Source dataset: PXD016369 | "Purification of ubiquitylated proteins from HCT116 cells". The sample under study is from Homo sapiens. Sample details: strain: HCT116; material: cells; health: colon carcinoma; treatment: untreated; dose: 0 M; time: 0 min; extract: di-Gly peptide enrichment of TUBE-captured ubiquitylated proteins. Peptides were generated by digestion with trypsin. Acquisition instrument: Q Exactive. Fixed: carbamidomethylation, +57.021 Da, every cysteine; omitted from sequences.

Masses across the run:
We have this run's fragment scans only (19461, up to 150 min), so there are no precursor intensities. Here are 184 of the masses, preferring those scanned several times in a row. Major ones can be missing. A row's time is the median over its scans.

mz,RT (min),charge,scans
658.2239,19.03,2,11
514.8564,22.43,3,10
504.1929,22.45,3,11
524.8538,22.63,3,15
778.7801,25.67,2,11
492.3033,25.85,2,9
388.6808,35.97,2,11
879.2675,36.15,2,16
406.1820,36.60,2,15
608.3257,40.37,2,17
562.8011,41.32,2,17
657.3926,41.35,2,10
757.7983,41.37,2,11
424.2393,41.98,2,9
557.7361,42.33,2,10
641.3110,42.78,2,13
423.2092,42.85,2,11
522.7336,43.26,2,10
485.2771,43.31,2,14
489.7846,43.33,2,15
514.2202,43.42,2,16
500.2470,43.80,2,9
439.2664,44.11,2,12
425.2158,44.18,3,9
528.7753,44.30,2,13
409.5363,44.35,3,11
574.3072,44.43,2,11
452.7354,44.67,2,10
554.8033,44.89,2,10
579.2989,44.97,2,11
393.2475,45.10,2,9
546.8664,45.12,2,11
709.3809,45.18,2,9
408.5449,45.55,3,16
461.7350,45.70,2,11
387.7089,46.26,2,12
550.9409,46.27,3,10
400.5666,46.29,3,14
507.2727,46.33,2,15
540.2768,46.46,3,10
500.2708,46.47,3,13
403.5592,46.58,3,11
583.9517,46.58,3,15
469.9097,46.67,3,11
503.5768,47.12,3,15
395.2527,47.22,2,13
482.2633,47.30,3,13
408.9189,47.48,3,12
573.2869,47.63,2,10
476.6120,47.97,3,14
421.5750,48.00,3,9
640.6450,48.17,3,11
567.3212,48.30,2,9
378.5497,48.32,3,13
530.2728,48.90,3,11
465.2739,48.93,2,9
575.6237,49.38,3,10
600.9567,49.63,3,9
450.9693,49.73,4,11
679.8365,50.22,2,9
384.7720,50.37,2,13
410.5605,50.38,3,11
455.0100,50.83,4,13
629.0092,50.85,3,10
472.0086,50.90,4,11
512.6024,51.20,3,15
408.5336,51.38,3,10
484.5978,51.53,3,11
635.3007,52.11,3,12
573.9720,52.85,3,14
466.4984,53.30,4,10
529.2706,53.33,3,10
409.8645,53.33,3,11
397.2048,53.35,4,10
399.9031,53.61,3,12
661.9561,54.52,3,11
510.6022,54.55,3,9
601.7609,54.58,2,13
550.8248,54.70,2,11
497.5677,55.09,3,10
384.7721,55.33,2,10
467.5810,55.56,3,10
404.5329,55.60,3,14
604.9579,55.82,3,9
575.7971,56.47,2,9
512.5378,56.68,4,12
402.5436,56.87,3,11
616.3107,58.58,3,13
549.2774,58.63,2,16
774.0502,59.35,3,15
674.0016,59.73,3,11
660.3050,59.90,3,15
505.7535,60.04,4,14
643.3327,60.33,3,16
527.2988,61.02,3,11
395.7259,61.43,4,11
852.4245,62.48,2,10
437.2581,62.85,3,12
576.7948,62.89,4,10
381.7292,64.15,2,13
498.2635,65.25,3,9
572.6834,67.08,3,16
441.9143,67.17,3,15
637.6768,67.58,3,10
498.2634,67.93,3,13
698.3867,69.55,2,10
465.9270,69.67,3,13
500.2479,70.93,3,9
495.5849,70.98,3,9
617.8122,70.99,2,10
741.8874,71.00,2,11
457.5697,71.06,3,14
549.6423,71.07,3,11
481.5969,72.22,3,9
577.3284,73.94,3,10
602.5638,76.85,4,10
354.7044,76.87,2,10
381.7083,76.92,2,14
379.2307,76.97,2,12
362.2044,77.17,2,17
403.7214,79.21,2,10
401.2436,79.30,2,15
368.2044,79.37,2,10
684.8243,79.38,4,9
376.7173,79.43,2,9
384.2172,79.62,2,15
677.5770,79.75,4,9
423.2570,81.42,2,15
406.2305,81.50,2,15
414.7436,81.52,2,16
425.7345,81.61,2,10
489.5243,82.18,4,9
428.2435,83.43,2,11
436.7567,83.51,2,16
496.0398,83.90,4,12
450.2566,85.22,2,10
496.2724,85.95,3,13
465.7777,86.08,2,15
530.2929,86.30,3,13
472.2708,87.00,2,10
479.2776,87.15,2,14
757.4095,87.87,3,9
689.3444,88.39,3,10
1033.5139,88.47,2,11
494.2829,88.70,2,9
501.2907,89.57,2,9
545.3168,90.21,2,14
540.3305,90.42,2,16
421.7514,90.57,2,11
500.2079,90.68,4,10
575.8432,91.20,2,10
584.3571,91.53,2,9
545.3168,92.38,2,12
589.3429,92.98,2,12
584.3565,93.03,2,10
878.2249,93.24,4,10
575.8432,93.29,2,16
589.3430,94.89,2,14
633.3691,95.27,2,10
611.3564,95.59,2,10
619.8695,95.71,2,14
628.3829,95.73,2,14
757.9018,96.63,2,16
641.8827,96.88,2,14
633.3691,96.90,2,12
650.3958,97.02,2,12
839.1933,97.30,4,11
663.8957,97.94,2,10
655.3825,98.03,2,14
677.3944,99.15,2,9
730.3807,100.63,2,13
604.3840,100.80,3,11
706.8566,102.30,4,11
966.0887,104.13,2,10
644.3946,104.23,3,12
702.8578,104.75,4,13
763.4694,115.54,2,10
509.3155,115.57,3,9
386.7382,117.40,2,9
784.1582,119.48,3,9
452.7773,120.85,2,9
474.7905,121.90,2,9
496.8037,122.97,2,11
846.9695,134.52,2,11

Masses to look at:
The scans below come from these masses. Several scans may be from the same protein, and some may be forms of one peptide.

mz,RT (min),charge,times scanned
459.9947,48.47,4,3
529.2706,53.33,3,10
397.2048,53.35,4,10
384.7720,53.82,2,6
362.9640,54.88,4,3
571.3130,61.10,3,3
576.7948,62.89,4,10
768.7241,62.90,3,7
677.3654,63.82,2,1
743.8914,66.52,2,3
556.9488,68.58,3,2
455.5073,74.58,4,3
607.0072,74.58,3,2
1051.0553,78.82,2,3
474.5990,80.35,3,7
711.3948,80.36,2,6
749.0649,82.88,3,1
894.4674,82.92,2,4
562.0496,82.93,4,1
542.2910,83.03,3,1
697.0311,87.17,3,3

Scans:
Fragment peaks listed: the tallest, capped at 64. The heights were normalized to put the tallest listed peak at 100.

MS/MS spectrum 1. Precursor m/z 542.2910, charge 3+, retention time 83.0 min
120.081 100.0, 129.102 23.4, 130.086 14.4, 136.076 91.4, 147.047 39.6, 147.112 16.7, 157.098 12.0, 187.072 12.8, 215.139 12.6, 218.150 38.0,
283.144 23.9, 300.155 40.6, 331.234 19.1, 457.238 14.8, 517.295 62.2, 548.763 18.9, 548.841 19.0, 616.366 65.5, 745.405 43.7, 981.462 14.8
Suggested sequence: FYK[+114.0429]DVLEVGELAK (prob. 99%)
Source protein: N-alpha-acetyltransferase 50 (NAA50, Q9GZZ1)
Peak identities:
120.081 100.0 <F immonium>, 129.102 23.4 <y1-H2O>, 130.086 14.4 <y1-NH3>, 136.076 91.4 <Y immonium>, 147.047 39.6 <unassigned>, 147.112 16.7 <y1>, 157.098 12.0 <internal VG>, 187.072 12.8 <internal GE>, 215.139 12.6 <unassigned>, 218.150 38.0 <y2>,
283.144 23.9 <a2>, 300.155 40.6 <internal GEL>, 331.234 19.1 <y3>, 457.238 14.8 <internal K[+114.0429]DV>, 517.295 62.2 <y5>, 548.763 18.9 <unassigned>, 548.841 19.0 <unassigned>, 616.366 65.5 <y6>, 745.405 43.7 <y7>, 981.462 14.8 <unassigned>

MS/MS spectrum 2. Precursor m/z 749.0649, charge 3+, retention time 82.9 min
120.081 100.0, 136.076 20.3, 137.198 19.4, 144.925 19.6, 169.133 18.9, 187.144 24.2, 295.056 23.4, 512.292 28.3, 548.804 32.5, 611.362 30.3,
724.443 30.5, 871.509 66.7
Suggested sequence: RLNQVIFPVSYNDK[+114.0429]FYK (prob. 85%); or RLNQVIFPVSYNDKFYK[+114.0429] (prob. 5%)
Same sequence; the site is what is uncertain.
Source protein: N-alpha-acetyltransferase 50 (NAA50, Q9GZZ1)
Peak identities (first sequence):
120.081 100.0 <F immonium>, 136.076 20.3 <Y immonium>, 137.198 19.4 <unassigned>, 144.925 19.6 <unassigned>, 169.133 18.9 <unassigned>, 187.144 24.2 <unassigned>, 295.056 23.4 <unassigned>, 512.292 28.3 <b4>, 548.804 32.5 <unassigned>, 611.362 30.3 <b5>,
724.443 30.5 <b6>, 871.509 66.7 <b7>

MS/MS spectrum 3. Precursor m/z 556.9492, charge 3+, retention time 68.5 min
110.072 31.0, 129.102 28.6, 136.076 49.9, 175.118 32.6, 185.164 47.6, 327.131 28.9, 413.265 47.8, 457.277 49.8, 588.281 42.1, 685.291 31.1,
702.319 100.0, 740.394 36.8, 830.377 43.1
Suggested sequence: K[+114.0429]TLPADVQNYYSR (prob. 99%)
Source protein: Protein SCAF11 (SCAF11, Q99590)
Peak identities:
110.072 31.0 <unassigned>, 129.102 28.6 <unassigned>, 136.076 49.9 <Y immonium>, 175.118 32.6 <y1>, 185.164 47.6 <unassigned>, 327.131 28.9 <unassigned>, 413.265 47.8 <unassigned>, 457.277 49.8 <b3>, 588.281 42.1 <y4>, 685.291 31.1 <y5-NH3>,
702.319 100.0 <y5>, 740.394 36.8 <b6>, 830.377 43.1 <y6>

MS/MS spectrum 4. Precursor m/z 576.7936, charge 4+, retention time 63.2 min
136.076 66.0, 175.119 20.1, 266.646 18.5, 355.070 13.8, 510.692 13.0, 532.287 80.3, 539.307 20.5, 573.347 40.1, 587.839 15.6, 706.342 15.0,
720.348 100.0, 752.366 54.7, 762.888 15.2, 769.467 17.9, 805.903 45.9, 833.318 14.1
Suggested sequence: TDSREDEISPPPPNPVVK[+114.0317]GR (prob. 40%)
Source protein: cAMP-dependent protein kinase type I-alpha regulatory subunit (PRKAR1A, P10644), if the peptide is right
Peak identities:
136.076 66.0 <unassigned>, 175.119 20.1 <y1>, 266.646 18.5 <unassigned>, 355.070 13.8 <unassigned>, 510.692 13.0 <unassigned>, 532.287 80.3 <unassigned>, 539.307 20.5 <y9++>, 573.347 40.1 <y4>, 587.839 15.6 <y10++>, 706.342 15.0 <unassigned>,
720.348 100.0 <unassigned>, 752.366 54.7 <unassigned>, 762.888 15.2 <unassigned>, 769.467 17.9 <y6>, 805.903 45.9 <unassigned>, 833.318 14.1 <b7>

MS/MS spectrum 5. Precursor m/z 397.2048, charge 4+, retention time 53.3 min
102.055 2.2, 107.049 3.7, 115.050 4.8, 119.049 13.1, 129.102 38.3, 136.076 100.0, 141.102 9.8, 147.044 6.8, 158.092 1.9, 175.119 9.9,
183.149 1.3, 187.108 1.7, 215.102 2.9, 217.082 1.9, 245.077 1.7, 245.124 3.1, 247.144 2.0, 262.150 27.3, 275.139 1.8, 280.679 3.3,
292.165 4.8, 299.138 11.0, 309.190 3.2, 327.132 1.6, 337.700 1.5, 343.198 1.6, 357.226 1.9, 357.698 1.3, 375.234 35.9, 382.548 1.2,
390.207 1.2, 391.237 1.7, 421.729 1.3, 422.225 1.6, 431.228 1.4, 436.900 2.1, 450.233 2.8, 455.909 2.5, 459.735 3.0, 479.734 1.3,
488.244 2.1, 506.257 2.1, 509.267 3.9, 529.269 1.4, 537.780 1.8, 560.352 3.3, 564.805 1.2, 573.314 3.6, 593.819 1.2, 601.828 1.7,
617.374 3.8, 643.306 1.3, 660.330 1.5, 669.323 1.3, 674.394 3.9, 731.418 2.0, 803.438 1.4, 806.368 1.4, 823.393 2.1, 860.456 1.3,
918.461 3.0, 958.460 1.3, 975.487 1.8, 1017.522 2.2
Suggested sequence: YYK[+114.0429]VDENGKISR (prob. 99%)
Source protein: Ubiquitin-ribosomal protein eS31 fusion protein (RPS27A, P62979)
Peak identities:
102.055 2.2 <E immonium>, 107.049 3.7 <unassigned>, 115.050 4.8 <unassigned>, 119.049 13.1 <unassigned>, 129.102 38.3 <unassigned>, 136.076 100.0 <Y immonium>, 141.102 9.8 <unassigned>, 147.044 6.8 <unassigned>, 158.092 1.9 <y1-NH3>, 175.119 9.9 <y1>,
183.149 1.3 <unassigned>, 187.108 1.7 <internal VD-CO>, 215.102 2.9 <internal VD>, 217.082 1.9 <internal DE-CO>, 245.077 1.7 <internal DE>, 245.124 3.1 <y2-NH3>, 247.144 2.0 <unassigned>, 262.150 27.3 <y2>, 275.139 1.8 <unassigned>, 280.679 3.3 <y5++>,
292.165 4.8 <unassigned>, 299.138 11.0 <a2>, 309.190 3.2 <unassigned>, 327.132 1.6 <b2>, 337.700 1.5 <y6++>, 343.198 1.6 <unassigned>, 357.226 1.9 <y3-H2O>, 357.698 1.3 <unassigned>, 375.234 35.9 <y3>, 382.548 1.2 <unassigned>,
390.207 1.2 <unassigned>, 391.237 1.7 <unassigned>, 421.729 1.3 <unassigned>, 422.225 1.6 <unassigned>, 431.228 1.4 <unassigned>, 436.900 2.1 <unassigned>, 450.233 2.8 <unassigned>, 455.909 2.5 <unassigned>, 459.735 3.0 <y8++>, 479.734 1.3 <unassigned>,
488.244 2.1 <unassigned>, 506.257 2.1 <unassigned>, 509.267 3.9 <y9++>, 529.269 1.4 <precursor+++>, 537.780 1.8 <unassigned>, 560.352 3.3 <y5>, 564.805 1.2 <unassigned>, 573.314 3.6 <unassigned>, 593.819 1.2 <unassigned>, 601.828 1.7 <unassigned>,
617.374 3.8 <unassigned>, 643.306 1.3 <unassigned>, 660.330 1.5 <unassigned>, 669.323 1.3 <unassigned>, 674.394 3.9 <y6>, 731.418 2.0 <unassigned>, 803.438 1.4 <y7>, 806.368 1.4 <unassigned>, 823.393 2.1 <unassigned>, 860.456 1.3 <unassigned>,
918.461 3.0 <y8>, 958.460 1.3 <unassigned>, 975.487 1.8 <unassigned>, 1017.522 2.2 <y9>

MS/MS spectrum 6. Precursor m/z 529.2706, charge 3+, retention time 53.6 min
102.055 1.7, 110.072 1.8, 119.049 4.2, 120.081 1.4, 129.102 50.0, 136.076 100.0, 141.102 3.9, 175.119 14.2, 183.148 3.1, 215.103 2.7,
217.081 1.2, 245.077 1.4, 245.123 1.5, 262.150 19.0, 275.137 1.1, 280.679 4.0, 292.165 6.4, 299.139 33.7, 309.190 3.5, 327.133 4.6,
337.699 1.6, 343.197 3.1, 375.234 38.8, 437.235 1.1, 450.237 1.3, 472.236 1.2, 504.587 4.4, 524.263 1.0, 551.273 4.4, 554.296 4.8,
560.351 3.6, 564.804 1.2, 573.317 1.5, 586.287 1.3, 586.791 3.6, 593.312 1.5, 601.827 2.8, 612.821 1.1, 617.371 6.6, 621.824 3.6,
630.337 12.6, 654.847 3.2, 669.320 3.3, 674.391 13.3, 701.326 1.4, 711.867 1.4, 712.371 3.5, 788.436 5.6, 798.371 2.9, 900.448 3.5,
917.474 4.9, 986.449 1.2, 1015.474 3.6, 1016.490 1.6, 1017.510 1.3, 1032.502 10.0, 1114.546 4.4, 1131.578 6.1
Same neutral mass as scan 5, in a different charge state and at about the same time. A modification may sit on another residue here, which would move the fragments between the two sites. Shared peaks include that scan's b2, y1, y2 and y3.
Suggested sequence: YYKVDENGK[+114.0429]ISR (prob. 99%)
Source protein: Ubiquitin-ribosomal protein eS31 fusion protein (RPS27A, P62979)
Peak identities:
102.055 1.7 <E immonium>, 110.072 1.8 <unassigned>, 119.049 4.2 <unassigned>, 120.081 1.4 <unassigned>, 129.102 50.0 <unassigned>, 136.076 100.0 <Y immonium>, 141.102 3.9 <unassigned>, 175.119 14.2 <y1>, 183.148 3.1 <unassigned>, 215.103 2.7 <internal VD>,
217.081 1.2 <internal DE-CO>, 245.077 1.4 <internal DE>, 245.123 1.5 <y2-NH3>, 262.150 19.0 <y2>, 275.137 1.1 <unassigned>, 280.679 4.0 <unassigned>, 292.165 6.4 <internal YK>, 299.139 33.7 <a2>, 309.190 3.5 <y4++>, 327.133 4.6 <b2>,
337.699 1.6 <y5++>, 343.197 3.1 <internal KVD>, 375.234 38.8 <y3>, 437.235 1.1 <unassigned>, 450.237 1.3 <y7-H2O++>, 472.236 1.2 <internal KVDE>, 504.587 4.4 <unassigned>, 524.263 1.0 <unassigned>, 551.273 4.4 <unassigned>, 554.296 4.8 <b4>,
560.351 3.6 <unassigned>, 564.804 1.2 <unassigned>, 573.317 1.5 <unassigned>, 586.287 1.3 <unassigned>, 586.791 3.6 <unassigned>, 593.312 1.5 <unassigned>, 601.827 2.8 <unassigned>, 612.821 1.1 <unassigned>, 617.371 6.6 <y4>, 621.824 3.6 <y10-NH3++>,
630.337 12.6 <y10++>, 654.847 3.2 <unassigned>, 669.320 3.3 <b5>, 674.391 13.3 <y5>, 701.326 1.4 <unassigned>, 711.867 1.4 <y11++>, 712.371 3.5 <unassigned>, 788.436 5.6 <y6>, 798.371 2.9 <b6>, 900.448 3.5 <y7-NH3>,
917.474 4.9 <y7>, 986.449 1.2 <unassigned>, 1015.474 3.6 <y8-NH3>, 1016.490 1.6 <unassigned>, 1017.510 1.3 <unassigned>, 1032.502 10.0 <y8>, 1114.546 4.4 <y9-NH3>, 1131.578 6.1 <y9>

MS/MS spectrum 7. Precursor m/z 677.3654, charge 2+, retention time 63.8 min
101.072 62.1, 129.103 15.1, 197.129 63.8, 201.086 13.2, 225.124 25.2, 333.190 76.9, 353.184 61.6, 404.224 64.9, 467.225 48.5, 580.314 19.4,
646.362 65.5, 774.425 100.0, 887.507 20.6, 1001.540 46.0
Suggested sequence: [-17.0265]-QIQNLQK[+114.0429]AGTR (prob. 99%)
Source protein: cAMP-dependent protein kinase type I-alpha regulatory subunit (PRKAR1A, P10644)
Peak identities:
101.072 62.1 <Q immonium>, 129.103 15.1 <unassigned>, 197.129 63.8 <a2>, 201.086 13.2 <unassigned>, 225.124 25.2 <b2>, 333.190 76.9 <y3>, 353.184 61.6 <b3>, 404.224 64.9 <y4>, 467.225 48.5 <b4>, 580.314 19.4 <b5>,
646.362 65.5 <y5>, 774.425 100.0 <y6>, 887.507 20.6 <y7>, 1001.540 46.0 <y8>

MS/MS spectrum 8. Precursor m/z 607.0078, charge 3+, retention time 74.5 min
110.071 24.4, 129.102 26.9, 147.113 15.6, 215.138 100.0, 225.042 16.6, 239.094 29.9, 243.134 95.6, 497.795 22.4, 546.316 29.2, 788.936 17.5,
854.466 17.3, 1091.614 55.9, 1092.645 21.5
Suggested sequence: IELGDVTPHNIK[+114.0429]QLK (prob. 90%)
Source protein: N-alpha-acetyltransferase 50 (NAA50, Q9GZZ1)
Peak identities:
110.071 24.4 <H immonium>, 129.102 26.9 <y1-H2O>, 147.113 15.6 <y1>, 215.138 100.0 <a2>, 225.042 16.6 <unassigned>, 239.094 29.9 <unassigned>, 243.134 95.6 <b2>, 497.795 22.4 <y7++>, 546.316 29.2 <y8++>, 788.936 17.5 <y13++>,
854.466 17.3 <unassigned>, 1091.614 55.9 <y8>, 1092.645 21.5 <unassigned>

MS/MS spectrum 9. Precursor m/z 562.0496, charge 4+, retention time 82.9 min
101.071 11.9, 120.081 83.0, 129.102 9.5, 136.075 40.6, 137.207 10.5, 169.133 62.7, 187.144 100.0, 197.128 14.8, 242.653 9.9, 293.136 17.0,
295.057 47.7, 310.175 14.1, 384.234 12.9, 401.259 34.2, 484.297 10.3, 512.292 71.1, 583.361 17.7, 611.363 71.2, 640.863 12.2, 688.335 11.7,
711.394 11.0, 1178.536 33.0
Suggested sequence: RLNQVIFPVSYNDK[+114.0429]FYK (prob. 90%)
Source protein: N-alpha-acetyltransferase 50 (NAA50, Q9GZZ1)
Peak identities:
101.071 11.9 <Q immonium>, 120.081 83.0 <F immonium>, 129.102 9.5 <y1-H2O>, 136.075 40.6 <Y immonium>, 137.207 10.5 <unassigned>, 169.133 62.7 <internal PV-CO>, 187.144 100.0 <unassigned>, 197.128 14.8 <internal PV>, 242.653 9.9 <unassigned>, 293.136 17.0 <unassigned>,
295.057 47.7 <unassigned>, 310.175 14.1 <y2>, 384.234 12.9 <b3>, 401.259 34.2 <unassigned>, 484.297 10.3 <a4>, 512.292 71.1 <b4>, 583.361 17.7 <a5>, 611.363 71.2 <b5>, 640.863 12.2 <unassigned>, 688.335 11.7 <unassigned>,
711.394 11.0 <unassigned>, 1178.536 33.0 <y8>

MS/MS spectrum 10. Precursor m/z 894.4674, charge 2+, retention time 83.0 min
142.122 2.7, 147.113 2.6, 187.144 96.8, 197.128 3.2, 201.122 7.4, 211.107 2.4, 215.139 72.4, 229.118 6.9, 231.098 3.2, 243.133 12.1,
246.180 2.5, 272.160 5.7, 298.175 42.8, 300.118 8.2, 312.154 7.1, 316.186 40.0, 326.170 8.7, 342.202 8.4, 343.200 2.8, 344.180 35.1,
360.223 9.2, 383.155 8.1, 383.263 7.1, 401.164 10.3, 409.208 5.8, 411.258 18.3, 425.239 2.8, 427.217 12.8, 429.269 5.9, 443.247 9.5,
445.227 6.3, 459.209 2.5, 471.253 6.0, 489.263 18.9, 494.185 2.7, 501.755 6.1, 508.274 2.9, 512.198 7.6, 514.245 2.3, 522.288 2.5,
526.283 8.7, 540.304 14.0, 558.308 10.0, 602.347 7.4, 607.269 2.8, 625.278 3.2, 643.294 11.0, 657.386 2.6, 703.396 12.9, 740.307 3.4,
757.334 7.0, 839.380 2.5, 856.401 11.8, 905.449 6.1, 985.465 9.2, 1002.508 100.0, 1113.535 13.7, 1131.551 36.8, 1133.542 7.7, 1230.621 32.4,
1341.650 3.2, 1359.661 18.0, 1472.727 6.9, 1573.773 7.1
Suggested sequence: TITLEVEPSDTIENVK (prob. 99%)
Source protein: Ubiquitin-ribosomal protein eS31 fusion protein (RPS27A, P62979) (or a close relative)
Peak identities:
142.122 2.7 <unassigned>, 147.113 2.6 <y1>, 187.144 96.8 <a2>, 197.128 3.2 <b2-H2O>, 201.122 7.4 <internal EV-CO>, 211.107 2.4 <internal EV-H2O>, 215.139 72.4 <b2>, 229.118 6.9 <internal EV>, 231.098 3.2 <unassigned>, 243.133 12.1 <internal LE>,
246.180 2.5 <y2>, 272.160 5.7 <unassigned>, 298.175 42.8 <b3-H2O>, 300.118 8.2 <internal PSD>, 312.154 7.1 <unassigned>, 316.186 40.0 <b3>, 326.170 8.7 <internal VEP>, 342.202 8.4 <internal LEV>, 343.200 2.8 <y3-NH3>, 344.180 35.1 <internal TLE>,
360.223 9.2 <y3>, 383.155 8.1 <unassigned>, 383.263 7.1 <unassigned>, 401.164 10.3 <internal PSDT>, 409.208 5.8 <unassigned>, 411.258 18.3 <b4-H2O>, 425.239 2.8 <unassigned>, 427.217 12.8 <unassigned>, 429.269 5.9 <b4>, 443.247 9.5 <internal TLEV>,
445.227 6.3 <unassigned>, 459.209 2.5 <internal DTIE>, 471.253 6.0 <y4-H2O>, 489.263 18.9 <y4>, 494.185 2.7 <unassigned>, 501.755 6.1 <y9++>, 508.274 2.9 <unassigned>, 512.198 7.6 <unassigned>, 514.245 2.3 <internal PSDTI>, 522.288 2.5 <unassigned>,
526.283 8.7 <unassigned>, 540.304 14.0 <b5-H2O>, 558.308 10.0 <b5>, 602.347 7.4 <y5>, 607.269 2.8 <unassigned>, 625.278 3.2 <unassigned>, 643.294 11.0 <internal PSDTIE>, 657.386 2.6 <b6>, 703.396 12.9 <y6>, 740.307 3.4 <unassigned>,
757.334 7.0 <unassigned>, 839.380 2.5 <unassigned>, 856.401 11.8 <unassigned>, 905.449 6.1 <y8>, 985.465 9.2 <y9-NH3>, 1002.508 100.0 <y9>, 1113.535 13.7 <y10-H2O>, 1131.551 36.8 <y10>, 1133.542 7.7 <unassigned>, 1230.621 32.4 <y11>,
1341.650 3.2 <y12-H2O>, 1359.661 18.0 <y12>, 1472.727 6.9 <y13>, 1573.773 7.1 <y14>

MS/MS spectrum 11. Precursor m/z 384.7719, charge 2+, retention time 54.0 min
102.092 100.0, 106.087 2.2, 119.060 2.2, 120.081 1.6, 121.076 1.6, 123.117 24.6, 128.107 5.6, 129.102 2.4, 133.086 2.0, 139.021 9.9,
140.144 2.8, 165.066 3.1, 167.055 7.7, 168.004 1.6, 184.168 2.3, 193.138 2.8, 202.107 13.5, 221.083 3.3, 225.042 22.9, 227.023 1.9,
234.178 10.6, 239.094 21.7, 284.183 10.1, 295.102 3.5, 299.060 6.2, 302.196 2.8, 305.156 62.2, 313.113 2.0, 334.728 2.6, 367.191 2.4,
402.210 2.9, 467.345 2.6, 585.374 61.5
Suggested sequence: unassigned

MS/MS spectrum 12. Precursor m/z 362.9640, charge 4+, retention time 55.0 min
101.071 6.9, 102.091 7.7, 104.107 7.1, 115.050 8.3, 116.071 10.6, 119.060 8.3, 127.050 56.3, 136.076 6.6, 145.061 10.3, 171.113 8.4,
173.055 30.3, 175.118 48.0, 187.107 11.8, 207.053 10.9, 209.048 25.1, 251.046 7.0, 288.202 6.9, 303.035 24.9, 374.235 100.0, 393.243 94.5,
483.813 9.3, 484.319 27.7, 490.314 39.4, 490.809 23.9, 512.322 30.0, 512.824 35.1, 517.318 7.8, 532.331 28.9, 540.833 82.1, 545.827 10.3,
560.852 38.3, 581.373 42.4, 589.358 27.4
Suggested sequence: GDVPTK[+114.0429]RPPVLR (prob. 99%)
Source protein: Large ribosomal subunit protein eL8 (RPL7A, P62424)
Peak identities:
101.071 6.9 <unassigned>, 102.091 7.7 <unassigned>, 104.107 7.1 <unassigned>, 115.050 8.3 <unassigned>, 116.071 10.6 <unassigned>, 119.060 8.3 <unassigned>, 127.050 56.3 <unassigned>, 136.076 6.6 <unassigned>, 145.061 10.3 <a2>, 171.113 8.4 <unassigned>,
173.055 30.3 <b2>, 175.118 48.0 <y1>, 187.107 11.8 <unassigned>, 207.053 10.9 <unassigned>, 209.048 25.1 <unassigned>, 251.046 7.0 <unassigned>, 288.202 6.9 <y2>, 303.035 24.9 <unassigned>, 374.235 100.0 <unassigned>, 393.243 94.5 <y9+++>,
483.813 9.3 <unassigned>, 484.319 27.7 <y4>, 490.314 39.4 <y7++>, 490.809 23.9 <unassigned>, 512.322 30.0 <unassigned>, 512.824 35.1 <unassigned>, 517.318 7.8 <unassigned>, 532.331 28.9 <unassigned>, 540.833 82.1 <y8++>, 545.827 10.3 <unassigned>,
560.852 38.3 <unassigned>, 581.373 42.4 <y5>, 589.358 27.4 <y9++>

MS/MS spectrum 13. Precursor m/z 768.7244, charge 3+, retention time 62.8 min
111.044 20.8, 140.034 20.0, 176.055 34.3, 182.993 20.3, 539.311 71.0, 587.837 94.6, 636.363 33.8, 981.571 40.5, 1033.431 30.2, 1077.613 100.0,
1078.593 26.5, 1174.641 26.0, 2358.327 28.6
Suggested sequence: TDSREDEISPPPPNPVVK[+114.0429]GR (prob. 60%)
Source protein: cAMP-dependent protein kinase type I-alpha regulatory subunit (PRKAR1A, P10644), if the peptide is right
Peak identities:
111.044 20.8 <unassigned>, 140.034 20.0 <unassigned>, 176.055 34.3 <unassigned>, 182.993 20.3 <unassigned>, 539.311 71.0 <y9++>, 587.837 94.6 <y10++>, 636.363 33.8 <y11++>, 981.571 40.5 <unassigned>, 1033.431 30.2 <b9>, 1077.613 100.0 <y9>,
1078.593 26.5 <unassigned>, 1174.641 26.0 <unassigned>, 2358.327 28.6 <unassigned>

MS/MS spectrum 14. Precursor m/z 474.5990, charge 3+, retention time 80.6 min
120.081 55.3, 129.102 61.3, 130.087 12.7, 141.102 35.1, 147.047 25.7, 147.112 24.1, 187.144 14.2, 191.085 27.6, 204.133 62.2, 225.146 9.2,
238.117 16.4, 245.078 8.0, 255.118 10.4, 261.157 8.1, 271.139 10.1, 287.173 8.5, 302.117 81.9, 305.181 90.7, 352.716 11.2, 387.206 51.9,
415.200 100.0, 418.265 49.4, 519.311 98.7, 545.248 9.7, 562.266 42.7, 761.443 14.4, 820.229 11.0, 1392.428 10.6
Suggested sequence: [+42.0106]-MQIFVK[+114.0429]TLTGK (prob. 99%)
Source protein: Ubiquitin-ribosomal protein eS31 fusion protein (RPS27A, P62979) (or a close relative)
Peak identities:
120.081 55.3 <F immonium>, 129.102 61.3 <y1-H2O>, 130.087 12.7 <y1-NH3>, 141.102 35.1 <unassigned>, 147.047 25.7 <unassigned>, 147.112 24.1 <y1>, 187.144 14.2 <unassigned>, 191.085 27.6 <unassigned>, 204.133 62.2 <y2>, 225.146 9.2 <unassigned>,
238.117 16.4 <unassigned>, 245.078 8.0 <unassigned>, 255.118 10.4 <unassigned>, 261.157 8.1 <internal IF>, 271.139 10.1 <unassigned>, 287.173 8.5 <y3-H2O>, 302.117 81.9 <b2>, 305.181 90.7 <y3>, 352.716 11.2 <unassigned>, 387.206 51.9 <a3>,
415.200 100.0 <b3>, 418.265 49.4 <y4>, 519.311 98.7 <y5>, 545.248 9.7 <unassigned>, 562.266 42.7 <b4>, 761.443 14.4 <y6>, 820.229 11.0 <unassigned>, 1392.428 10.6 <unassigned>

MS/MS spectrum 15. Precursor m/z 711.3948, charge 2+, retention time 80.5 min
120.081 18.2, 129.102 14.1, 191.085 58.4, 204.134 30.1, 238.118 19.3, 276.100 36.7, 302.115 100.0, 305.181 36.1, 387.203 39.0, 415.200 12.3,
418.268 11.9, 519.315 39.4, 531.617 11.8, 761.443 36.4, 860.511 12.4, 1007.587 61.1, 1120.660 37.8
The same neutral mass as scan 14, at another charge and at about the same time. Shared peaks include scan 14's b2, b3, y2, y3, y4, y5 and y6.
Suggested sequence: [+42.0106]-MQIFVK[+114.0429]TLTGK (prob. 99%)
Source protein: Ubiquitin-ribosomal protein eS31 fusion protein (RPS27A, P62979) (or a close relative)
Peak identities:
120.081 18.2 <F immonium>, 129.102 14.1 <y1-H2O>, 191.085 58.4 <unassigned>, 204.134 30.1 <y2>, 238.118 19.3 <unassigned>, 276.100 36.7 <unassigned>, 302.115 100.0 <b2>, 305.181 36.1 <y3>, 387.203 39.0 <a3>, 415.200 12.3 <b3>,
418.268 11.9 <y4>, 519.315 39.4 <y5>, 531.617 11.8 <unassigned>, 761.443 36.4 <y6>, 860.511 12.4 <y7>, 1007.587 61.1 <y8>, 1120.660 37.8 <y9>

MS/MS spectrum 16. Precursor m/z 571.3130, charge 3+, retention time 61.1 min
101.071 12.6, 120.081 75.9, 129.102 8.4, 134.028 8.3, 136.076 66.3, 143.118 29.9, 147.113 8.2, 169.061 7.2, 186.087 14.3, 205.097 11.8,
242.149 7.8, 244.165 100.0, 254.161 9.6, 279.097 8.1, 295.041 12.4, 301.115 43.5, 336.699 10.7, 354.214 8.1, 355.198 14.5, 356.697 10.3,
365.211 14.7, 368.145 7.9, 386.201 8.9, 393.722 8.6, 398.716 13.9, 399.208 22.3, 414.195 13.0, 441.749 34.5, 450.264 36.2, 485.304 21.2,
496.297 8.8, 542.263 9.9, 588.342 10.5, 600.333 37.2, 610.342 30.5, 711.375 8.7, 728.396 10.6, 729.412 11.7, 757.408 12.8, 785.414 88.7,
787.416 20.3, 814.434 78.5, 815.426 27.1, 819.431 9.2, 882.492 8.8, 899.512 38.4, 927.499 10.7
Suggested sequence: RPK[+114.0429]NFGIGQDIQPK (prob. 99%)
Source protein: Large ribosomal subunit protein eL8 (RPL7A, P62424)
Peak identities:
101.071 12.6 <Q immonium>, 120.081 75.9 <F immonium>, 129.102 8.4 <y1-H2O>, 134.028 8.3 <unassigned>, 136.076 66.3 <unassigned>, 143.118 29.9 <unassigned>, 147.113 8.2 <y1>, 169.061 7.2 <unassigned>, 186.087 14.3 <internal GQ>, 205.097 11.8 <internal FG>,
242.149 7.8 <internal IQ>, 244.165 100.0 <y2>, 254.161 9.6 <b2>, 279.097 8.1 <unassigned>, 295.041 12.4 <unassigned>, 301.115 43.5 <internal GQD>, 336.699 10.7 <unassigned>, 354.214 8.1 <y3-H2O>, 355.198 14.5 <y3-NH3>, 356.697 10.3 <unassigned>,
365.211 14.7 <unassigned>, 368.145 7.9 <unassigned>, 386.201 8.9 <unassigned>, 393.722 8.6 <unassigned>, 398.716 13.9 <b6-H2O++>, 399.208 22.3 <b6-NH3++>, 414.195 13.0 <internal IGQD>, 441.749 34.5 <unassigned>, 450.264 36.2 <unassigned>, 485.304 21.2 <y4>,
496.297 8.8 <b3>, 542.263 9.9 <unassigned>, 588.342 10.5 <unassigned>, 600.333 37.2 <y5>, 610.342 30.5 <b4>, 711.375 8.7 <y6-NH3>, 728.396 10.6 <y6>, 729.412 11.7 <a5>, 757.408 12.8 <b5>, 785.414 88.7 <y7>,
787.416 20.3 <unassigned>, 814.434 78.5 <b6>, 815.426 27.1 <unassigned>, 819.431 9.2 <unassigned>, 882.492 8.8 <unassigned>, 899.512 38.4 <unassigned>, 927.499 10.7 <unassigned>

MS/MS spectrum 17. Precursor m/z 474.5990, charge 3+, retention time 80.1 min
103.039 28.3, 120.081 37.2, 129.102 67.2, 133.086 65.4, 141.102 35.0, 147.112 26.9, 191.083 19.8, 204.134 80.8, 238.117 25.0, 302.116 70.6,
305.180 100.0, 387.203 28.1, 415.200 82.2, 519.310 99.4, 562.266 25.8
Same precursor as scan 14. Recurring here: that scan's b2, b3, b4, y1, y2, y3 and y5.
Suggested sequence: [+42.0106]-MQIFVK[+114.0429]TLTGK (prob. 99%)
Source protein: Ubiquitin-ribosomal protein eS31 fusion protein (RPS27A, P62979) (or a close relative)
Peak identities:
103.039 28.3 <unassigned>, 120.081 37.2 <F immonium>, 129.102 67.2 <y1-H2O>, 133.086 65.4 <unassigned>, 141.102 35.0 <unassigned>, 147.112 26.9 <y1>, 191.083 19.8 <unassigned>, 204.134 80.8 <y2>, 238.117 25.0 <unassigned>, 302.116 70.6 <b2>,
305.180 100.0 <y3>, 387.203 28.1 <a3>, 415.200 82.2 <b3>, 519.310 99.4 <y5>, 562.266 25.8 <b4>

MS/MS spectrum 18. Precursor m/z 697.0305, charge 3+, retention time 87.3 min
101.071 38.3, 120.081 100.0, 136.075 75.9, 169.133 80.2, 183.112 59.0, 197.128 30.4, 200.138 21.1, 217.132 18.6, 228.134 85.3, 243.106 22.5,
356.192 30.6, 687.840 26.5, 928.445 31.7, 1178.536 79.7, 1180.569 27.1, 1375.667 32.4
Relative to scan 9, this peptide measures about 156.10 Da lighter. Recurring here: scan 9's y8. Shifted by that mass: scan 9's b3 to 228.134 (b2 here), b4 to 356.192 (b3 here).
Suggested sequence: LNQVIFPVSYNDK[+114.0429]FYK (prob. 80%); or LNQVIFPVSYNDKFYK[+114.0429] (prob. 10%)
Same sequence; the site is what is uncertain.
Source protein: N-alpha-acetyltransferase 50 (NAA50, Q9GZZ1)
Peak identities (first sequence):
101.071 38.3 <Q immonium>, 120.081 100.0 <F immonium>, 136.075 75.9 <Y immonium>, 169.133 80.2 <internal PV-CO>, 183.112 59.0 <unassigned>, 197.128 30.4 <internal PV>, 200.138 21.1 <a2>, 217.132 18.6 <unassigned>, 228.134 85.3 <b2>, 243.106 22.5 <internal NQ>,
356.192 30.6 <b3>, 687.840 26.5 <y10++>, 928.445 31.7 <y6>, 1178.536 79.7 <y8>, 1180.569 27.1 <unassigned>, 1375.667 32.4 <unassigned>

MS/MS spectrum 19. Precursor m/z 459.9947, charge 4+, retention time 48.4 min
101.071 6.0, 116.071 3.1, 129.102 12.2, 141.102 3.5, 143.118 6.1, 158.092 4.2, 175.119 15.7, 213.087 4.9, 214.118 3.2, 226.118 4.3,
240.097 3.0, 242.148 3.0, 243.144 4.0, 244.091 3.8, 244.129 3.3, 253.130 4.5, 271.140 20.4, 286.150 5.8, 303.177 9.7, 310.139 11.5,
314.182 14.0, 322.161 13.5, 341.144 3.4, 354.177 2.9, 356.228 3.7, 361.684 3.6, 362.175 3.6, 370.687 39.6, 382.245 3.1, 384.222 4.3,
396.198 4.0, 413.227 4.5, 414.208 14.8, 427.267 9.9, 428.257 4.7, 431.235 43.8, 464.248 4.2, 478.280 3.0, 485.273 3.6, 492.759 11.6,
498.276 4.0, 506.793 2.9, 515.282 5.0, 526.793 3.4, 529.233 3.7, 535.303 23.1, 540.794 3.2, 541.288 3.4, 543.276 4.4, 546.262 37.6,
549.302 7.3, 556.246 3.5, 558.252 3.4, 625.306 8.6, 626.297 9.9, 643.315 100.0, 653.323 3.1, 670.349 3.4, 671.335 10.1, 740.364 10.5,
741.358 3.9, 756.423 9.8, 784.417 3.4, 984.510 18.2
Suggested sequence: AK[+114.0429]IQDKEGIPPDQQR (prob. 99%)
Source protein: Ubiquitin-ribosomal protein eS31 fusion protein (RPS27A, P62979) (or a close relative)
Peak identities:
101.071 6.0 <Q immonium>, 116.071 3.1 <unassigned>, 129.102 12.2 <unassigned>, 141.102 3.5 <unassigned>, 143.118 6.1 <unassigned>, 158.092 4.2 <y1-NH3>, 175.119 15.7 <y1>, 213.087 4.9 <internal PD>, 214.118 3.2 <unassigned>, 226.118 4.3 <unassigned>,
240.097 3.0 <unassigned>, 242.148 3.0 <internal IQ>, 243.144 4.0 <unassigned>, 244.091 3.8 <internal QD>, 244.129 3.3 <internal DK>, 253.130 4.5 <unassigned>, 271.140 20.4 <unassigned>, 286.150 5.8 <y2-NH3>, 303.177 9.7 <y2>, 310.139 11.5 <internal PPD>,
314.182 14.0 <b2>, 322.161 13.5 <y5++>, 341.144 3.4 <internal PDQ>, 354.177 2.9 <unassigned>, 356.228 3.7 <internal K[+114.0429]I>, 361.684 3.6 <y6-H2O++>, 362.175 3.6 <y6-NH3++>, 370.687 39.6 <y6++>, 382.245 3.1 <unassigned>, 384.222 4.3 <unassigned>,
396.198 4.0 <unassigned>, 413.227 4.5 <y3-H2O>, 414.208 14.8 <y3-NH3>, 427.267 9.9 <b3>, 428.257 4.7 <unassigned>, 431.235 43.8 <y3>, 464.248 4.2 <b7++>, 478.280 3.0 <unassigned>, 485.273 3.6 <internal IQDK>, 492.759 11.6 <b8++>,
498.276 4.0 <unassigned>, 506.793 2.9 <unassigned>, 515.282 5.0 <unassigned>, 526.793 3.4 <unassigned>, 529.233 3.7 <y4-NH3>, 535.303 23.1 <unassigned>, 540.794 3.2 <unassigned>, 541.288 3.4 <unassigned>, 543.276 4.4 <unassigned>, 546.262 37.6 <y4>,
549.302 7.3 <b9++>, 556.246 3.5 <unassigned>, 558.252 3.4 <unassigned>, 625.306 8.6 <y5-H2O>, 626.297 9.9 <unassigned>, 643.315 100.0 <y5>, 653.323 3.1 <b5-NH3>, 670.349 3.4 <b5>, 671.335 10.1 <unassigned>, 740.364 10.5 <y6>,
741.358 3.9 <unassigned>, 756.423 9.8 <unassigned>, 784.417 3.4 <unassigned>, 984.510 18.2 <b8>

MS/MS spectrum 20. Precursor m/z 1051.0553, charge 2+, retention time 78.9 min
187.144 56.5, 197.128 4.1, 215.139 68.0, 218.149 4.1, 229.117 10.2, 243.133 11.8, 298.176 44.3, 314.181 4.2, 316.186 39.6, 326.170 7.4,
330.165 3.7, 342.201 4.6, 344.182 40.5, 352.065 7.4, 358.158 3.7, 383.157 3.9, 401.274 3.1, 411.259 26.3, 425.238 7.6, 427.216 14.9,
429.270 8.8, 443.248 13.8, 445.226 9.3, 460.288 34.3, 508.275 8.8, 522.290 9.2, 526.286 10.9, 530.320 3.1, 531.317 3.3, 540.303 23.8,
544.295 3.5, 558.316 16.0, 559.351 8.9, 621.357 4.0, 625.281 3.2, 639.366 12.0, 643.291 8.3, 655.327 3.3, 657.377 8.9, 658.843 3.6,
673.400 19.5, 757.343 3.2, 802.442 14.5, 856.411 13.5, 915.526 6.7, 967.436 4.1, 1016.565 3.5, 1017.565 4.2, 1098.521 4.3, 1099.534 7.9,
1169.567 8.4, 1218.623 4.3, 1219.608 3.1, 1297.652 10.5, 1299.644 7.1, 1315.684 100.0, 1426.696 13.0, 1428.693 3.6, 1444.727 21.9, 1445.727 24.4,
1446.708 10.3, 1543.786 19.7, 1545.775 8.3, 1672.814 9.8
Relative to scan 10, this peptide measures about 313.18 Da heavier. Shared peaks include that scan's b2, b3, b4, b5 and b6. Moved by the same mass: scan 10's y1 to 460.288 (y3 here), y2 to 559.351 (y4 here), y3 to 673.400 (y5 here), y4 to 802.442 (y6 here), y5 to 915.526 (y7 here).
Suggested sequence: TITLEVEPSDTIENVK[+114.0429]AK (prob. 99%)
Source protein: Ubiquitin-ribosomal protein eS31 fusion protein (RPS27A, P62979) (or a close relative)
Peak identities:
187.144 56.5 <a2>, 197.128 4.1 <b2-H2O>, 215.139 68.0 <b2>, 218.149 4.1 <y2>, 229.117 10.2 <internal EV>, 243.133 11.8 <internal LE>, 298.176 44.3 <b3-H2O>, 314.181 4.2 <internal K[+114.0429]A>, 316.186 39.6 <b3>, 326.170 7.4 <internal VEP>,
330.165 3.7 <internal DTI>, 342.201 4.6 <internal LEV>, 344.182 40.5 <internal TLE>, 352.065 7.4 <unassigned>, 358.158 3.7 <internal EVE>, 383.157 3.9 <unassigned>, 401.274 3.1 <a4>, 411.259 26.3 <b4-H2O>, 425.238 7.6 <unassigned>, 427.216 14.9 <unassigned>,
429.270 8.8 <b4>, 443.248 13.8 <internal TLEV>, 445.226 9.3 <unassigned>, 460.288 34.3 <y3>, 508.275 8.8 <unassigned>, 522.290 9.2 <unassigned>, 526.286 10.9 <unassigned>, 530.320 3.1 <a5>, 531.317 3.3 <unassigned>, 540.303 23.8 <b5-H2O>,
544.295 3.5 <unassigned>, 558.316 16.0 <b5>, 559.351 8.9 <y4>, 621.357 4.0 <unassigned>, 625.281 3.2 <unassigned>, 639.366 12.0 <b6-H2O>, 643.291 8.3 <internal PSDTIE>, 655.327 3.3 <unassigned>, 657.377 8.9 <b6>, 658.843 3.6 <unassigned>,
673.400 19.5 <y5>, 757.343 3.2 <unassigned>, 802.442 14.5 <y6>, 856.411 13.5 <unassigned>, 915.526 6.7 <y7>, 967.436 4.1 <unassigned>, 1016.565 3.5 <y8>, 1017.565 4.2 <y8 13C>, 1098.521 4.3 <unassigned>, 1099.534 7.9 <unassigned>,
1169.567 8.4 <unassigned>, 1218.623 4.3 <y10>, 1219.608 3.1 <unassigned>, 1297.652 10.5 <y11-H2O>, 1299.644 7.1 <b12>, 1315.684 100.0 <y11>, 1426.696 13.0 <y12-H2O>, 1428.693 3.6 <b13>, 1444.727 21.9 <y12>, 1445.727 24.4 <y12 13C>,
1446.708 10.3 <unassigned>, 1543.786 19.7 <y13>, 1545.775 8.3 <unassigned>, 1672.814 9.8 <y14>

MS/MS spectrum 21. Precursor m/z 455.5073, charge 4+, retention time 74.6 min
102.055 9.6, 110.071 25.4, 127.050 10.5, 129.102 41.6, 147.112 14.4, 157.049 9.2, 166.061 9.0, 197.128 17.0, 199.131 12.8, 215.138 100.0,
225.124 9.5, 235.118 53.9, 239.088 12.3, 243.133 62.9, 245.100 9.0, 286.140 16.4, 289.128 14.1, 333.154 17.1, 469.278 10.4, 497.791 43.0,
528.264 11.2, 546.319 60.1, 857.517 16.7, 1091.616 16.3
The same neutral mass as scan 8, at another charge and at about the same time. Shared peaks include scan 8's b2, y1, y7++ and y8++.
Suggested sequence: IELGDVTPHNIK[+114.0429]QLK (prob. 90%)
Source protein: N-alpha-acetyltransferase 50 (NAA50, Q9GZZ1)
Peak identities:
102.055 9.6 <E immonium>, 110.071 25.4 <H immonium>, 127.050 10.5 <unassigned>, 129.102 41.6 <y1-H2O>, 147.112 14.4 <y1>, 157.049 9.2 <unassigned>, 166.061 9.0 <unassigned>, 197.128 17.0 <unassigned>, 199.131 12.8 <unassigned>, 215.138 100.0 <a2>,
225.124 9.5 <b2-H2O>, 235.118 53.9 <internal PH>, 239.088 12.3 <unassigned>, 243.133 62.9 <b2>, 245.100 9.0 <unassigned>, 286.140 16.4 <internal LGD>, 289.128 14.1 <unassigned>, 333.154 17.1 <unassigned>, 469.278 10.4 <unassigned>, 497.791 43.0 <y7++>,
528.264 11.2 <b5>, 546.319 60.1 <y8++>, 857.517 16.7 <y6>, 1091.616 16.3 <unassigned>

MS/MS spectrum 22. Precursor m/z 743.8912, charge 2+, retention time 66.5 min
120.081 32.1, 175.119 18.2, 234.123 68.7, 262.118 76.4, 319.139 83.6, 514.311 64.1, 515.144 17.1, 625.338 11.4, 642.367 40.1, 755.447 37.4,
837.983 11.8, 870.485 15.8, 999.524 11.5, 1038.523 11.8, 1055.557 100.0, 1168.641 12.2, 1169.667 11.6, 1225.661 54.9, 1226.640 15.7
Suggested sequence: NFGIGQDIQPK[+114.0429]R (prob. 99%)
Source protein: Large ribosomal subunit protein eL8 (RPL7A, P62424)
Peak identities:
120.081 32.1 <F immonium>, 175.119 18.2 <y1>, 234.123 68.7 <a2>, 262.118 76.4 <b2>, 319.139 83.6 <b3>, 514.311 64.1 <y3>, 515.144 17.1 <unassigned>, 625.338 11.4 <y4-NH3>, 642.367 40.1 <y4>, 755.447 37.4 <y5>,
837.983 11.8 <unassigned>, 870.485 15.8 <y6>, 999.524 11.5 <unassigned>, 1038.523 11.8 <y8-NH3>, 1055.557 100.0 <y8>, 1168.641 12.2 <y9>, 1169.667 11.6 <unassigned>, 1225.661 54.9 <y10>, 1226.640 15.7 <unassigned>

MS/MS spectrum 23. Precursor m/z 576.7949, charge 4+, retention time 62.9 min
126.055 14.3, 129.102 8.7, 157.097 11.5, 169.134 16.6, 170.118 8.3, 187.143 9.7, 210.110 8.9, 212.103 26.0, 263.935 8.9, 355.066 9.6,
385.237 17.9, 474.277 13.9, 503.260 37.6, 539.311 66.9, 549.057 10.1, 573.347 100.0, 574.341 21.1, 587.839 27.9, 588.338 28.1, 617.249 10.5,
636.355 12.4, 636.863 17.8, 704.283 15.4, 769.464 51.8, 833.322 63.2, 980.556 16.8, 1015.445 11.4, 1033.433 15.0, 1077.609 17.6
Suggested sequence: TDSREDEISPPPPNPVVK[+114.0429]GR (prob. 90%)
Source protein: cAMP-dependent protein kinase type I-alpha regulatory subunit (PRKAR1A, P10644)
Peak identities:
126.055 14.3 <unassigned>, 129.102 8.7 <unassigned>, 157.097 11.5 <unassigned>, 169.134 16.6 <unassigned>, 170.118 8.3 <unassigned>, 187.143 9.7 <unassigned>, 210.110 8.9 <unassigned>, 212.103 26.0 <internal PN>, 263.935 8.9 <unassigned>, 355.066 9.6 <unassigned>,
385.237 17.9 <y6++>, 474.277 13.9 <y3>, 503.260 37.6 <internal PPPPN>, 539.311 66.9 <y9++>, 549.057 10.1 <unassigned>, 573.347 100.0 <y4>, 574.341 21.1 <unassigned>, 587.839 27.9 <y10++>, 588.338 28.1 <y10++ 13C>, 617.249 10.5 <unassigned>,
636.355 12.4 <y11++>, 636.863 17.8 <y11++ 13C>, 704.283 15.4 <b6>, 769.464 51.8 <y6>, 833.322 63.2 <b7>, 980.556 16.8 <y8>, 1015.445 11.4 <b9-H2O>, 1033.433 15.0 <b9>, 1077.609 17.6 <y9>

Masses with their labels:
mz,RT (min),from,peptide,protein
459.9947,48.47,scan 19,AK[+114.0429]IQDKEGIPPDQQR,RPS27A (or a close relative)
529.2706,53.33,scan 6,YYKVDENGK[+114.0429]ISR,RPS27A
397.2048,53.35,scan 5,YYK[+114.0429]VDENGKISR,RPS27A
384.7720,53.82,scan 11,unlabelled,-
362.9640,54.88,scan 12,GDVPTK[+114.0429]RPPVLR,RPL7A
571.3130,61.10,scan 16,RPK[+114.0429]NFGIGQDIQPK,RPL7A
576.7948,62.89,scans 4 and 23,TDSREDEISPPPPNPVVK[+114.0429]GR,PRKAR1A
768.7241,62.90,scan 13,TDSREDEISPPPPNPVVK[+114.0429]GR (uncertain),"PRKAR1A, if the peptide is right"
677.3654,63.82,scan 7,[-17.0265]-QIQNLQK[+114.0429]AGTR,PRKAR1A
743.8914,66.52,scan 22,NFGIGQDIQPK[+114.0429]R,RPL7A
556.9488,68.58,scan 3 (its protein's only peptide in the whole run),K[+114.0429]TLPADVQNYYSR,SCAF11 (rests on one peptide)
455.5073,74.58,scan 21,IELGDVTPHNIK[+114.0429]QLK,NAA50
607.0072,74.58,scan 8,IELGDVTPHNIK[+114.0429]QLK,NAA50
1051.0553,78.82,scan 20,TITLEVEPSDTIENVK[+114.0429]AK,RPS27A (or a close relative)
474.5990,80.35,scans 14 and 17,[+42.0106]-MQIFVK[+114.0429]TLTGK,RPS27A (or a close relative)
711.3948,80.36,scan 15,[+42.0106]-MQIFVK[+114.0429]TLTGK,RPS27A (or a close relative)
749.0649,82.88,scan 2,RLNQVIFPVSYNDK[+114.0429]FYK (site uncertain),NAA50
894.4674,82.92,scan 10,TITLEVEPSDTIENVK,RPS27A (or a close relative)
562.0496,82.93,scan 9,RLNQVIFPVSYNDK[+114.0429]FYK,NAA50
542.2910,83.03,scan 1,FYK[+114.0429]DVLEVGELAK,NAA50
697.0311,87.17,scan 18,LNQVIFPVSYNDK[+114.0429]FYK (site uncertain),NAA50

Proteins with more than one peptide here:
- Scans 1, 2, 8, 9, 18 and 21: 4 peptides of N-alpha-acetyltransferase 50 (NAA50, Q9GZZ1). These scans cover residues 6-47 of its 169 residues.
- Scans 5, 6, 10, 14, 15, 17, 19 and 20: 5 peptides of Ubiquitin-ribosomal protein eS31 fusion protein (RPS27A, P62979). These scans cover residues 1-42 and 105-116 of its 156 residues. 4 of the peptides could also come from a close relative.
- Scans 7 and 23: 2 peptides of cAMP-dependent protein kinase type I-alpha regulatory subunit (PRKAR1A, P10644). These scans cover residues 64-94 of its 381 residues. Scans 4 and 13 may belong here too.
- Scans 12, 16 and 22: 3 peptides of Large ribosomal subunit protein eL8 (RPL7A, P62424). These scans cover residues 35-49 and 126-137 of its 266 residues.